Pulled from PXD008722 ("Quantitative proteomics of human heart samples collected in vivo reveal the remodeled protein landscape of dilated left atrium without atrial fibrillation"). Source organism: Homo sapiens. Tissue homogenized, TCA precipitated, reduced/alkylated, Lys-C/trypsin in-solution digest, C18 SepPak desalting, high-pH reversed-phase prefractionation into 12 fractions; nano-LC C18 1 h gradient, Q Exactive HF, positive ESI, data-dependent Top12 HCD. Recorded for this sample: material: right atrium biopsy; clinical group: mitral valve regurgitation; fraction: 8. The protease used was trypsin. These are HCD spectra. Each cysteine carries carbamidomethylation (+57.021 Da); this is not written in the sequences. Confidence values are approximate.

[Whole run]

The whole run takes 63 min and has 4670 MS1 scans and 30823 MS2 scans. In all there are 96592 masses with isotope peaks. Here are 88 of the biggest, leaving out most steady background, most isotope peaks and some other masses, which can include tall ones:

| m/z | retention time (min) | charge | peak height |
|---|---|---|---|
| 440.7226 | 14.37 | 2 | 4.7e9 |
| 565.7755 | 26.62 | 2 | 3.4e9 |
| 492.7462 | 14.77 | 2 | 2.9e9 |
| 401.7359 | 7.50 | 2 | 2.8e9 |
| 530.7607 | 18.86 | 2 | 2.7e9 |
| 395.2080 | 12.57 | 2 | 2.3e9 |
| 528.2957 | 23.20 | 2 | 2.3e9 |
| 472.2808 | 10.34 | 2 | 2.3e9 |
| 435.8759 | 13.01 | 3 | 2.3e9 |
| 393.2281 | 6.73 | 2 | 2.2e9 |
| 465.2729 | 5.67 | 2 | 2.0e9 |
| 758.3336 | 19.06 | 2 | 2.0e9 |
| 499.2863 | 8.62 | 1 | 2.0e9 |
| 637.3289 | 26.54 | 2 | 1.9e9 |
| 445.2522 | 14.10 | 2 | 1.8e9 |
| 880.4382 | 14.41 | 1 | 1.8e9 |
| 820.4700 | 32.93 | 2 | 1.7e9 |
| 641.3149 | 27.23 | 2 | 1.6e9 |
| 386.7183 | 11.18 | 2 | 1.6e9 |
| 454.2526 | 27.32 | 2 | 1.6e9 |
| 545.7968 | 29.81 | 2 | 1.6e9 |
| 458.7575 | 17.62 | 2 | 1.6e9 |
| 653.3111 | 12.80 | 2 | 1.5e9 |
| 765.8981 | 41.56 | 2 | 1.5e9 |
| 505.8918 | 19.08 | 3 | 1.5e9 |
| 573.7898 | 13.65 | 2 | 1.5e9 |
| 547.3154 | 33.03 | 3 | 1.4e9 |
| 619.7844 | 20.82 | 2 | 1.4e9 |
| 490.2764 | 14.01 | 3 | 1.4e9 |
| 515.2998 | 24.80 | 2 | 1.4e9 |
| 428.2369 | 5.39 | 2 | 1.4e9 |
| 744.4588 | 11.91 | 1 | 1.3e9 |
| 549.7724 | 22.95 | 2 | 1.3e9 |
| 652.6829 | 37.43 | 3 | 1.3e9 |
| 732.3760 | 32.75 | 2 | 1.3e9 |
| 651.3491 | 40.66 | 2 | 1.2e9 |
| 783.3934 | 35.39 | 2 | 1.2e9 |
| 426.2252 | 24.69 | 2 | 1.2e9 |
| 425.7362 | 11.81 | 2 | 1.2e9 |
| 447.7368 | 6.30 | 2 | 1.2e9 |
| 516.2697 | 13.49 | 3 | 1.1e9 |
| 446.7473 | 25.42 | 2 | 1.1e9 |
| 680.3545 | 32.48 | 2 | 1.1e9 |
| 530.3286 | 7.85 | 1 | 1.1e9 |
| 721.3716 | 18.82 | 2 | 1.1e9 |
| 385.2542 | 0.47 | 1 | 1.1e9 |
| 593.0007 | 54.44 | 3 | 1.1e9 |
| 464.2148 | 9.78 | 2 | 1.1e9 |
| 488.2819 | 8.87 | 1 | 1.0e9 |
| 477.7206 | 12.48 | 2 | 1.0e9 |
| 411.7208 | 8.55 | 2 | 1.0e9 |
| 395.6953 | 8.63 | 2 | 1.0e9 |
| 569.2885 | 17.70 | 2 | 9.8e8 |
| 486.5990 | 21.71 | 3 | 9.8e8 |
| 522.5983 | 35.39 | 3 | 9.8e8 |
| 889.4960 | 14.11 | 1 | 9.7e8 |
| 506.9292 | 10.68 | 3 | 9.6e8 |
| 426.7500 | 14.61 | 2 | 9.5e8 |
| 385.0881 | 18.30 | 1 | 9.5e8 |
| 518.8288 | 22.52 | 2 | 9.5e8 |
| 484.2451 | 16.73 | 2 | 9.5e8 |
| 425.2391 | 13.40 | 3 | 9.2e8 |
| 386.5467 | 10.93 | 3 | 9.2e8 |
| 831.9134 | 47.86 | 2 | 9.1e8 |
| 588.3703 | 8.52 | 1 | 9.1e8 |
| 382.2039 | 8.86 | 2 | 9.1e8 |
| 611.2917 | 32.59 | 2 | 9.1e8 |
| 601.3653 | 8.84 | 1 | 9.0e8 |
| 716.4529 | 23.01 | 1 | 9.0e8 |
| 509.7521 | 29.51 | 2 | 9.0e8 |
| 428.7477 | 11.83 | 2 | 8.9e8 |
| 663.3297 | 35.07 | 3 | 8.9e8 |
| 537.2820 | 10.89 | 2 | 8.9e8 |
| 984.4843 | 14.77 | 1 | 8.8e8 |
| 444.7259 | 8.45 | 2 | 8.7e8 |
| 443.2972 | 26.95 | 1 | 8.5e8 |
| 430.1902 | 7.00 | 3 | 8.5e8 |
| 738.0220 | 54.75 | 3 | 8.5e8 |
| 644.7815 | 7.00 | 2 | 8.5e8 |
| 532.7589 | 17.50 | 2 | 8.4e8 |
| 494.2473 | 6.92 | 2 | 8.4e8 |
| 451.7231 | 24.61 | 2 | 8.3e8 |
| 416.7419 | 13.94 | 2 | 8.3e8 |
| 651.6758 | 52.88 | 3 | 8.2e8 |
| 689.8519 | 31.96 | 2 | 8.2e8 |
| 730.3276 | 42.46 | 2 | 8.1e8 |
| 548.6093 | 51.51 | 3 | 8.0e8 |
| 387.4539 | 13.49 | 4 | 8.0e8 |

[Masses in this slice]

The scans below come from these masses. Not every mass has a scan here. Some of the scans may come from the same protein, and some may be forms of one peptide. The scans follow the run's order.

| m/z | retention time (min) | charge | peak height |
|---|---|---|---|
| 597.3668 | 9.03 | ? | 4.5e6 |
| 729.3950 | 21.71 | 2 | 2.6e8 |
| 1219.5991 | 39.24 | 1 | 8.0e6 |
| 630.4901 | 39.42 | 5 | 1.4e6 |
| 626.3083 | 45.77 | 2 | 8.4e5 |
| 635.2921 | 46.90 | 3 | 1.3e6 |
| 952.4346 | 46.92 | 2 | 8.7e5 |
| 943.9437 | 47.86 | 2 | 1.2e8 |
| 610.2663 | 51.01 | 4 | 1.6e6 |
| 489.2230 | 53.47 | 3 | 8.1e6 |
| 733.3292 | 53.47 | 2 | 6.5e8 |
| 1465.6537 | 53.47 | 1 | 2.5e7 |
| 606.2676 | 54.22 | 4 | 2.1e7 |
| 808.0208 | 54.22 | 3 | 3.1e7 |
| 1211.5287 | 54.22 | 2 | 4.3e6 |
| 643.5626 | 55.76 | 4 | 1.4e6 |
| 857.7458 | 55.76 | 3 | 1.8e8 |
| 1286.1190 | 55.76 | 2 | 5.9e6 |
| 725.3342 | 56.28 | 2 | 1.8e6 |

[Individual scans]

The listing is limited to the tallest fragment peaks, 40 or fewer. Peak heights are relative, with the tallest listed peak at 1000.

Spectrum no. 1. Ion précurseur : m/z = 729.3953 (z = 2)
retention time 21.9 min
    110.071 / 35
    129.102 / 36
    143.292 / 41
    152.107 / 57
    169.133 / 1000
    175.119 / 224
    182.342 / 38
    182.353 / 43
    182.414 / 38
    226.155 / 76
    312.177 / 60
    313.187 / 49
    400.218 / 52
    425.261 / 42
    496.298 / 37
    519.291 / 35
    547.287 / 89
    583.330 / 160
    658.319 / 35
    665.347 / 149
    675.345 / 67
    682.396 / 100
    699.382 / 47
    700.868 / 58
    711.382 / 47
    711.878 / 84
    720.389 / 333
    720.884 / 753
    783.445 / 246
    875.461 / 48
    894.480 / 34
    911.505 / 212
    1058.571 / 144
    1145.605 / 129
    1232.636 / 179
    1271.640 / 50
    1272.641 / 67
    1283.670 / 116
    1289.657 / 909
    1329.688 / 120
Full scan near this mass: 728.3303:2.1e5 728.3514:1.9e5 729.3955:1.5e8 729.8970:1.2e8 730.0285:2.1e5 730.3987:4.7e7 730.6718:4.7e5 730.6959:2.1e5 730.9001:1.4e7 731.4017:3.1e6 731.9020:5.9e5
Annotation: no ion series assigned
Interpretation: unidentified

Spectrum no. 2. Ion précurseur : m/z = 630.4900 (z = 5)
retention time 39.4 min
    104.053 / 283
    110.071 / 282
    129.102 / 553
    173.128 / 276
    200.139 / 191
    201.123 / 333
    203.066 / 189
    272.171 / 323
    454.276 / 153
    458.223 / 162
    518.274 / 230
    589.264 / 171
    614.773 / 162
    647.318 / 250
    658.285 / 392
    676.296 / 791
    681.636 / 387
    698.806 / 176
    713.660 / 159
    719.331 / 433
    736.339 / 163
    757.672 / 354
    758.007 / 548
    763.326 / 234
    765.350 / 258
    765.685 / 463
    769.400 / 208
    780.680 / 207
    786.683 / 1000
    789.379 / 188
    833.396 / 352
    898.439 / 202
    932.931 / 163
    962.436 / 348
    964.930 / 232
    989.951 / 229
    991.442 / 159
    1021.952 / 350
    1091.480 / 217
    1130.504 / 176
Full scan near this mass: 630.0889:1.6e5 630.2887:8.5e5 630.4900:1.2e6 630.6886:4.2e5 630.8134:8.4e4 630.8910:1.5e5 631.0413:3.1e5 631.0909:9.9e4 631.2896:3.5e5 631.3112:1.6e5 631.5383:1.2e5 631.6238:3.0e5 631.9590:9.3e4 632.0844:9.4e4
Annotation:
y2 272.171
y4 518.274
y5 647.318
y6 833.396
y7 962.436
y8 1091.480
y9++ 614.773
y15++ 964.930
y16++ 1021.952
y16+++ 681.636
y17+++ 719.331
y18+++ 757.672
y19+++ 786.683
b2 200.139
b4 458.223
b5 589.264
b6 676.296
b7 789.379
b9 991.442
y4-CH4SO 454.276
y6-CH4SO 769.400
y7-CH4SO 898.439
y15-CH4SO++ 932.931
y16-CH4SO++ 989.951
b6-H2O 658.285
internal SL-CO 173.128
internal SL 201.123
internal SD 203.066
M immonium 104.053
H immonium 110.071
y18+++ M+1 758.007
Interpretation: AKEEMSLSDLNSQDRVDHEEWEM(+15.99)VPR as its M+2 isotope (98%)
From: Starch-binding domain-containing protein 1 (STBD1, O95210)

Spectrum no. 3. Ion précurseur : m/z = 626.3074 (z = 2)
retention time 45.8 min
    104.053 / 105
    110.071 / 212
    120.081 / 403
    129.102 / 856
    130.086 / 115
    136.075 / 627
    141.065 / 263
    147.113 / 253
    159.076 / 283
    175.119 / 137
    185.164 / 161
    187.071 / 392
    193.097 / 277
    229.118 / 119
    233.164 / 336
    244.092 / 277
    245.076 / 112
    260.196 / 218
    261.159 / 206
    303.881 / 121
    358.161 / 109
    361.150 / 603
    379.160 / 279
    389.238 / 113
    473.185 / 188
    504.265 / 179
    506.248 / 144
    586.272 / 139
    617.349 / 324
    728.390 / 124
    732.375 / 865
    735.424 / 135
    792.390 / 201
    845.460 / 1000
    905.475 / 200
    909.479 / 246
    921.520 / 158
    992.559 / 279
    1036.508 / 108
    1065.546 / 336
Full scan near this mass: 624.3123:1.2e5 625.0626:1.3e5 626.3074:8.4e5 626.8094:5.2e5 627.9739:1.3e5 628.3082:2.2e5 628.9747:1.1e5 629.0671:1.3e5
Annotation:
y1 147.113
y2 260.196
y3 389.238
y4 504.265
y5 617.349
y6 732.375
y7 845.460
y9 1065.546
b2 187.071
b3 244.092
y1-H2O 129.102
y1-NH3 130.086
a2 159.076
internal ID 229.118
internal DE 245.076
internal LDE 358.161
internal DLDE 473.185
Y immonium 136.075
Interpretation: ADGYIDLDELK (99%)
From: Troponin C, slow skeletal and cardiac muscles (TNNC1, P63316)

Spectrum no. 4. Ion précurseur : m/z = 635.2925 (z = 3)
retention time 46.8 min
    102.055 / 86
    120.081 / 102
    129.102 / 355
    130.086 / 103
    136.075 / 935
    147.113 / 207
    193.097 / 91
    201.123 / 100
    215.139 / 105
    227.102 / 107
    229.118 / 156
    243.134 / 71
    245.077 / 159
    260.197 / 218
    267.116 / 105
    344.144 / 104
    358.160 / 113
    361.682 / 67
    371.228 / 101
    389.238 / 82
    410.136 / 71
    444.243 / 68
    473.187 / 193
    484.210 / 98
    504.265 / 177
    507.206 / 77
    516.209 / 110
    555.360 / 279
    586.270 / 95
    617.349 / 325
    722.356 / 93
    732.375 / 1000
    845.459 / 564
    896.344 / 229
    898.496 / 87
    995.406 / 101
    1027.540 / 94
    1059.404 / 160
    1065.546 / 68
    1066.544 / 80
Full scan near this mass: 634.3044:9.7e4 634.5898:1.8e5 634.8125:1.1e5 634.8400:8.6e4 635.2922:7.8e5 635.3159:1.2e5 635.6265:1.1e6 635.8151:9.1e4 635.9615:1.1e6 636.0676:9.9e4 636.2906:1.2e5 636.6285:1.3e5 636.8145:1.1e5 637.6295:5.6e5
Compared with scan 3, this peptide measures about 652.26 Da heavier. The peaks in common include scan 3's y1, y2, y3, y4, y5, y6, y7 and y9. Shifted by that mass: that scan's b3 to 896.344 (b8 here).
Annotation:
y1 147.113
y2 260.197
y3 389.238
y4 504.265
y5 617.349
y6 732.375
y7 845.459
y9 1065.546
b3 410.136
b8 896.344
b9 1059.404
y1-H2O 129.102
y1-NH3 130.086
y3-H2O 371.228
b9-CH4SO 995.406
a2 267.116
internal ID-CO 201.123
internal EL-CO 215.139
internal ID 229.118
internal EL 243.134
internal DE 245.077
internal DLD 344.144
internal LDE 358.160
internal DLDE 473.187
E immonium 102.055
F immonium 120.081
Y immonium 136.075
y9 M+1 1066.544
Interpretation: M(+15.99)FDKN(+0.98)ADGYIDLDELK (90%)
From: Troponin C, slow skeletal and cardiac muscles (TNNC1, P63316)

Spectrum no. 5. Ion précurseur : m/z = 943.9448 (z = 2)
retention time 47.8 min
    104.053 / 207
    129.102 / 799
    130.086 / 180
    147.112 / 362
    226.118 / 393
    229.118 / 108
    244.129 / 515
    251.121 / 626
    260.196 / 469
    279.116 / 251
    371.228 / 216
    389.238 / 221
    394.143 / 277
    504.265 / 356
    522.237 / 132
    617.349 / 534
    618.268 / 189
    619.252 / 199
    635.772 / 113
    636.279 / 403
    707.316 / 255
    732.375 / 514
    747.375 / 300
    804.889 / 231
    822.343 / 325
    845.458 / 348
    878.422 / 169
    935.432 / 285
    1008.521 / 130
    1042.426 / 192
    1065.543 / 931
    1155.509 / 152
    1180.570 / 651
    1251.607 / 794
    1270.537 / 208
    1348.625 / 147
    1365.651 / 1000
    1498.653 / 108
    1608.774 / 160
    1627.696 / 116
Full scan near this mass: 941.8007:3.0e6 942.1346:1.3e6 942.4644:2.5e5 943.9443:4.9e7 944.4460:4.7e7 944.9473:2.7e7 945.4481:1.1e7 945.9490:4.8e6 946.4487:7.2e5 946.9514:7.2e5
Compared with scan 3, the neutral mass is about 635.27 Da heavier. Recurring here: scan 3's y1, y2, y3, y4, y5, y6, y7 and y9. Shifted by that mass: scan 3's b2 to 822.343 (b7 here).
Annotation:
y1 147.112
y2 260.196
y3 389.238
y4 504.265
y5 617.349
y6 732.375
y7 845.458
y8 1008.521
y9 1065.543
y10 1180.570
y11 1251.607
y12 1365.651
y13++ 747.375
y14 1608.774
y14++ 804.889
y15++ 878.422
b2 279.116
b3 394.143
b4 522.237
b5 636.279
b6 707.316
b7 822.343
b9 1042.426
b10 1155.509
b11 1270.537
b11++ 635.772
b13 1498.653
b14 1627.696
y1-H2O 129.102
y1-NH3 130.086
y3-H2O 371.228
y12-NH3 1348.625
b5-H2O 618.268
b5-NH3 619.252
a2 251.121
precursor-NH3++ 935.432
internal ID 229.118
internal DK 244.129
M immonium 104.053
Interpretation: MFDKNADGYIDLDELK (99%)
From: Troponin C, slow skeletal and cardiac muscles (TNNC1, P63316)

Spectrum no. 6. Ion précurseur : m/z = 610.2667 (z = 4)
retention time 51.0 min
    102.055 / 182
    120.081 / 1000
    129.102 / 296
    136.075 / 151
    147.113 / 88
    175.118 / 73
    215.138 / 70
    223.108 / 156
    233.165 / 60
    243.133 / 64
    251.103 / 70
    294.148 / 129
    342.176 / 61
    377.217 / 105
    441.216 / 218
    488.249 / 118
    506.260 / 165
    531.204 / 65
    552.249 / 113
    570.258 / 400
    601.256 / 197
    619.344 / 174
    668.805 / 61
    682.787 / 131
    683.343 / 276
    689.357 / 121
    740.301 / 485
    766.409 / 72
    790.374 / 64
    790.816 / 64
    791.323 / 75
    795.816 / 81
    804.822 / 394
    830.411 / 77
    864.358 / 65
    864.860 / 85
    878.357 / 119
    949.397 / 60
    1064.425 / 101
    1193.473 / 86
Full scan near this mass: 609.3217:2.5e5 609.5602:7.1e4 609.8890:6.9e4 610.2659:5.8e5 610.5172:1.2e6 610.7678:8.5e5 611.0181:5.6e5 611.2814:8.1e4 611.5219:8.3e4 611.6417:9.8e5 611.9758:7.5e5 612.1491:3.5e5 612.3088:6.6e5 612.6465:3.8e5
Annotation:
y1 147.113
y2 294.148
y3 441.216
y4 570.258
y5 683.343
y5++ 342.176
y6 830.411
b5 531.204
b11++ 601.256
b12++ 682.787
b13++ 740.301
b14++ 804.822
b15++ 878.357
y1-H2O 129.102
y3-CH4SO 377.217
y4-CH4SO 506.260
y4-H2O 552.249
y5-CH4SO 619.344
y6-CH4SO 766.409
b14-H2O++ 795.816
internal LE-CO 215.138
internal LE 243.133
E immonium 102.055
F immonium 120.081
Y immonium 136.075
Interpretation: DGDKN(+0.98)NDGRIDYDEFLEFM(+15.99)K (80%) / DGDKNN(+0.98)DGRIDYDEFLEFM(+15.99)K (10%)
Too few site-determining ions to place the modification firmly.
From: Troponin C, slow skeletal and cardiac muscles (TNNC1, P63316)

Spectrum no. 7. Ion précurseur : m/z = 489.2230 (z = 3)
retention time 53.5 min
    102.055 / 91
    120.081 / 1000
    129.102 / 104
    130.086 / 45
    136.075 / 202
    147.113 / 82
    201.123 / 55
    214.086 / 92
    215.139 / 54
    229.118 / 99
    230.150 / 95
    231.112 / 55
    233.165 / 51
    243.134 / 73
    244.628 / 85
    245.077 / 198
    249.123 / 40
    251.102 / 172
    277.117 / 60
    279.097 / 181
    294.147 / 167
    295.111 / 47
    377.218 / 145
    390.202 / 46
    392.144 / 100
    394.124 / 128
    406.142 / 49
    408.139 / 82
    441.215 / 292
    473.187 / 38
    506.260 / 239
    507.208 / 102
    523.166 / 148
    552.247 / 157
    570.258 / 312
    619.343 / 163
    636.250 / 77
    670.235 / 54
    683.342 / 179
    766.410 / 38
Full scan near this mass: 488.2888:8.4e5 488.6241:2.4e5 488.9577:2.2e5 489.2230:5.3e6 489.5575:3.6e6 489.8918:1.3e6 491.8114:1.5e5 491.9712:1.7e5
Annotation:
y1 147.113
y2 294.147
y3 441.215
y4 570.258
y5 683.342
b2 229.118
b4 507.208
b5 636.250
y1-H2O 129.102
y1-NH3 130.086
y2-CH4SO 230.150
y3-CH4SO 377.218
y4-CH4SO 506.260
y4-H2O 552.247
y5-CH4SO 619.343
y6-CH4SO 766.410
a2 201.123
internal LE-CO 215.139
internal LE 243.134
internal DE 245.077
internal EF-CO 249.123
internal DY-CO 251.102
internal EF 277.117
internal DY 279.097
internal FM(+15.99) 295.111
internal EFL 390.202
internal DEF 392.144
internal DYD 394.124
internal YDE 408.139
internal DYDE 523.166
E immonium 102.055
F immonium 120.081
Y immonium 136.075
Interpretation: IDYDEFLEFM(+15.99)K (99%)
From: Troponin C, slow skeletal and cardiac muscles (TNNC1, P63316)

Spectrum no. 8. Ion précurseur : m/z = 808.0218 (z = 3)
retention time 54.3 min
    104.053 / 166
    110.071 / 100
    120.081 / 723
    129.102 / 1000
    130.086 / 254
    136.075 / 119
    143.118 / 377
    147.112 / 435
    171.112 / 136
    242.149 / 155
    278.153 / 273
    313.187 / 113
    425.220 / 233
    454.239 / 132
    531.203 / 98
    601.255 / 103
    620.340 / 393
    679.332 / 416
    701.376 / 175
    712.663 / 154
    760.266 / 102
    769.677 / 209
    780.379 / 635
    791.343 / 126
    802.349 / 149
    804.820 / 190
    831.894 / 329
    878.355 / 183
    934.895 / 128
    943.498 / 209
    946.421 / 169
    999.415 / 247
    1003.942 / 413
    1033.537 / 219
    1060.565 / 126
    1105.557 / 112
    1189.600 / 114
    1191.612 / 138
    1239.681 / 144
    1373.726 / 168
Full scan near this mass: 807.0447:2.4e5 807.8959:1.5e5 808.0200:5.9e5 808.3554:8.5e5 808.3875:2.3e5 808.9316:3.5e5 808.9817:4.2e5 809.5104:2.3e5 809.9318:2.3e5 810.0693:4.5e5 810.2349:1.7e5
Annotation:
y1 147.112
y2 278.153
y3 425.220
y13++ 831.894
y15++ 946.421
y16++ 1003.942
y19+++ 769.677
b5 531.203
b7 760.266
b11++ 601.255
b14++ 804.820
b15++ 878.355
b16++ 934.895
b17++ 999.415
y1-H2O 129.102
y1-NH3 130.086
precursor-NH3+++ 802.349
M immonium 104.053
F immonium 120.081
Y immonium 136.075
Interpretation: DGDKN(+0.98)NDGRIDYDEFLEFMK (98%)
From: Troponin C, slow skeletal and cardiac muscles (TNNC1, P63316)

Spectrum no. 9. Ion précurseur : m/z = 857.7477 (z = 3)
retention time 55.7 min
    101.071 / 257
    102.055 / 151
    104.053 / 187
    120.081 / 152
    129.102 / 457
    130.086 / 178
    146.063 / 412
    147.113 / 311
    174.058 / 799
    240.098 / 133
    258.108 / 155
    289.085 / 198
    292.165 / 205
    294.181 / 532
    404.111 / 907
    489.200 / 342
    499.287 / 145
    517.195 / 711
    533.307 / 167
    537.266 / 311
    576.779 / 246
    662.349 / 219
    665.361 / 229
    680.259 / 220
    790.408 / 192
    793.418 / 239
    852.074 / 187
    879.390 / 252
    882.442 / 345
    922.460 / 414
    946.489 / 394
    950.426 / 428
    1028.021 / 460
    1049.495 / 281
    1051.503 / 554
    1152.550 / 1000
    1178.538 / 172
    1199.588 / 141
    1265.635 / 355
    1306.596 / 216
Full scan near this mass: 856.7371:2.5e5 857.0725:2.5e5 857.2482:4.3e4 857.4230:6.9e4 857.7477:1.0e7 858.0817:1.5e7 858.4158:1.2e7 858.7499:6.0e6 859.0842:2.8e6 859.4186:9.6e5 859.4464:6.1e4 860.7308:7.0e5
Annotation:
y1 147.113
y2 294.181
y4 537.266
y5 665.361
y6 793.418
y7 922.460
y8 1051.503
y9 1152.550
y9++ 576.779
y10 1265.635
y15++ 882.442
y16++ 946.489
y17++ 1028.021
y20++ 1199.588
b1 174.058
b2 289.085
b3 404.111
b4 517.195
b5 680.259
b7 879.390
b8 950.426
b9 1049.495
b10 1178.538
b11 1306.596
y1-H2O 129.102
y1-NH3 130.086
a1 146.063
a4 489.200
precursor-NH3+++ 852.074
internal EQ-H2O 240.098
internal EQ 258.108
internal YK 292.165
Q immonium 101.071
E immonium 102.055
M immonium 104.053
F immonium 120.081
Interpretation: (+42.01)-MDDIYKAAVEQLTEEQKNEFK (99%)
From: Troponin C, slow skeletal and cardiac muscles (TNNC1, P63316)

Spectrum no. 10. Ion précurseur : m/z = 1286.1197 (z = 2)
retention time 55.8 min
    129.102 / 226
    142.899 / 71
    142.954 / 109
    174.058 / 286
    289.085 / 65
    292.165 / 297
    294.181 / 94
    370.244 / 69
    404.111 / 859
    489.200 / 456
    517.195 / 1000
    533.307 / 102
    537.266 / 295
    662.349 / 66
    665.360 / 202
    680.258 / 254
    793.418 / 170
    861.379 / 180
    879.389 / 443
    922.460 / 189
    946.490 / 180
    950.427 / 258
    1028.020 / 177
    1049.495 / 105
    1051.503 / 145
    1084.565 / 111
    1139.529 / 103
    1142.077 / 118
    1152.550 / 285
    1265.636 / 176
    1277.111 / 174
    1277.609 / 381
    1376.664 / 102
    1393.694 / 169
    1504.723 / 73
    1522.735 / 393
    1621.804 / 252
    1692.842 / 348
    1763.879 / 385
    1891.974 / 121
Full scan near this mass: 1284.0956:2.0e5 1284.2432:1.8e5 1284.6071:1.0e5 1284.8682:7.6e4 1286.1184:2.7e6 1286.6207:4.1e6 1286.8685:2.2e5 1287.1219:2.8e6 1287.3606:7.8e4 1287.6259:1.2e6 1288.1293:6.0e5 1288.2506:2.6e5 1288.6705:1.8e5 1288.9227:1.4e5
Same neutral mass as scan 9, in a different charge state and at about the same time. The peaks in common include scan 9's y5, y6, y7, y8, y9, y10, y16++ and y17++.
Annotation:
y2 294.181
y4 537.266
y5 665.360
y6 793.418
y7 922.460
y8 1051.503
y9 1152.550
y10 1265.636
y11 1393.694
y12 1522.735
y13 1621.804
y14 1692.842
y15 1763.879
y16 1891.974
y16++ 946.490
y17++ 1028.020
y18++ 1084.565
y19++ 1142.077
b1 174.058
b2 289.085
b3 404.111
b4 517.195
b5 680.258
b7 879.389
b8 950.427
b9 1049.495
b19++ 1139.529
y1-H2O 129.102
y11-NH3 1376.664
y12-H2O 1504.723
b7-H2O 861.379
a4 489.200
precursor-H2O++ 1277.111
precursor-NH3++ 1277.609
internal YK 292.165
internal KAAV 370.244
Interpretation: (+42.01)-MDDIYKAAVEQLTEEQKNEFK (99%)
From: Troponin C, slow skeletal and cardiac muscles (TNNC1, P63316)

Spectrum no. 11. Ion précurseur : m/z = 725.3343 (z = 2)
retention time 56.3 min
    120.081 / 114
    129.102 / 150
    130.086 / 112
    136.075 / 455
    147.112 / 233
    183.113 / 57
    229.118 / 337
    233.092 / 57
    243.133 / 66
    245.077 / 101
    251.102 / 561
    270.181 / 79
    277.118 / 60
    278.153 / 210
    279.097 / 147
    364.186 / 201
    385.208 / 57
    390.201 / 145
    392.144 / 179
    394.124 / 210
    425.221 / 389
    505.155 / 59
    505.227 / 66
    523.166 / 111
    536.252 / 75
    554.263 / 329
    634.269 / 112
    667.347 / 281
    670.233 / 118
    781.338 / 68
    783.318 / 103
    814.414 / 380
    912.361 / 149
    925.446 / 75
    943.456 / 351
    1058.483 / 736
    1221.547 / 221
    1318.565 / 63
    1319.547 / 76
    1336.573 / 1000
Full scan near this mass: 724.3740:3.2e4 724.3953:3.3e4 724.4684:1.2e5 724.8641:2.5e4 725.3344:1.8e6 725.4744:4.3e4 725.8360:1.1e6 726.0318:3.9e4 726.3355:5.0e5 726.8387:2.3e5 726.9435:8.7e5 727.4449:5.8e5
Against scan 7, this peptide measures about 15.99 Da lighter. Recurring here: scan 7's b2 and y1. Shifted by that mass: that scan's y2 to 278.153, y3 to 425.221, y4 to 554.263, y5 to 667.347.
Annotation:
y1 147.112
y2 278.153
y3 425.221
y4 554.263
y5 667.347
y6 814.414
y7 943.456
y8 1058.483
y9 1221.547
y10 1336.573
b2 229.118
b6 783.318
y1-H2O 129.102
y1-NH3 130.086
y4-H2O 536.252
y7-H2O 925.446
y10-H2O 1318.565
y10-NH3 1319.547
a3 364.186
internal LE 243.133
internal DE 245.077
internal DY-CO 251.102
internal EF 277.118
internal DY 279.097
internal EFL 390.201
internal DEF 392.144
internal DYD 394.124
internal DEFL 505.227
internal DYDE 523.166
F immonium 120.081
Y immonium 136.075
Interpretation: IDYDEFLEFMK (99%)
From: Troponin C, slow skeletal and cardiac muscles (TNNC1, P63316)

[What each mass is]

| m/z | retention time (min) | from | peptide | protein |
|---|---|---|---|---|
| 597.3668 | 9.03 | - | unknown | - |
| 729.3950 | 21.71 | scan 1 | unknown | - |
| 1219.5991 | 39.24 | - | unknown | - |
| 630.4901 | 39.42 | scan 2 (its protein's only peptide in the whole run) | AKEEMSLSDLNSQDRVDHEEWEM(+15.99)VPR as its M+2 isotope | STBD1 (rests on one peptide) |
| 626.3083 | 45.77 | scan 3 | ADGYIDLDELK | TNNC1 |
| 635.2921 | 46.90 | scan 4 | M(+15.99)FDKN(+0.98)ADGYIDLDELK | TNNC1 |
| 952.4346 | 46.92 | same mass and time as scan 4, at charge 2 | M(+15.99)FDKN(+0.98)ADGYIDLDELK | TNNC1 |
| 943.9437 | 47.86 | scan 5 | MFDKNADGYIDLDELK | TNNC1 |
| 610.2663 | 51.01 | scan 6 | DGDKN(+0.98)NDGRIDYDEFLEFM(+15.99)K (site uncertain) | TNNC1 |
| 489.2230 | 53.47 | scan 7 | IDYDEFLEFM(+15.99)K | TNNC1 |
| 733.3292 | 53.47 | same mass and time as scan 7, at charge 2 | IDYDEFLEFM(+15.99)K | TNNC1 |
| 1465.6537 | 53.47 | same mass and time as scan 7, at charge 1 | IDYDEFLEFM(+15.99)K | TNNC1 |
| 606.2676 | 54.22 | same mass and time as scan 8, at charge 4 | DGDKN(+0.98)NDGRIDYDEFLEFMK | TNNC1 |
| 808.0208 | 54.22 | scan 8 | DGDKN(+0.98)NDGRIDYDEFLEFMK | TNNC1 |
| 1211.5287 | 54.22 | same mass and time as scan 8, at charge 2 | DGDKN(+0.98)NDGRIDYDEFLEFMK | TNNC1 |
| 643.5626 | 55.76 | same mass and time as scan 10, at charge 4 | (+42.01)-MDDIYKAAVEQLTEEQKNEFK | TNNC1 |
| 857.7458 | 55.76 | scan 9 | (+42.01)-MDDIYKAAVEQLTEEQKNEFK | TNNC1 |
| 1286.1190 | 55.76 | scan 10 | (+42.01)-MDDIYKAAVEQLTEEQKNEFK | TNNC1 |
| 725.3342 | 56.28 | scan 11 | IDYDEFLEFMK | TNNC1 |

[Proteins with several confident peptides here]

- Scans 3, 4, 5, 6, 7, 8, 9, 10 and 11: 5 peptides of Troponin C, slow skeletal and cardiac muscles (TNNC1, P63316). These scans cover residues 1-21, 103-118 and 139-158 of its 161 residues.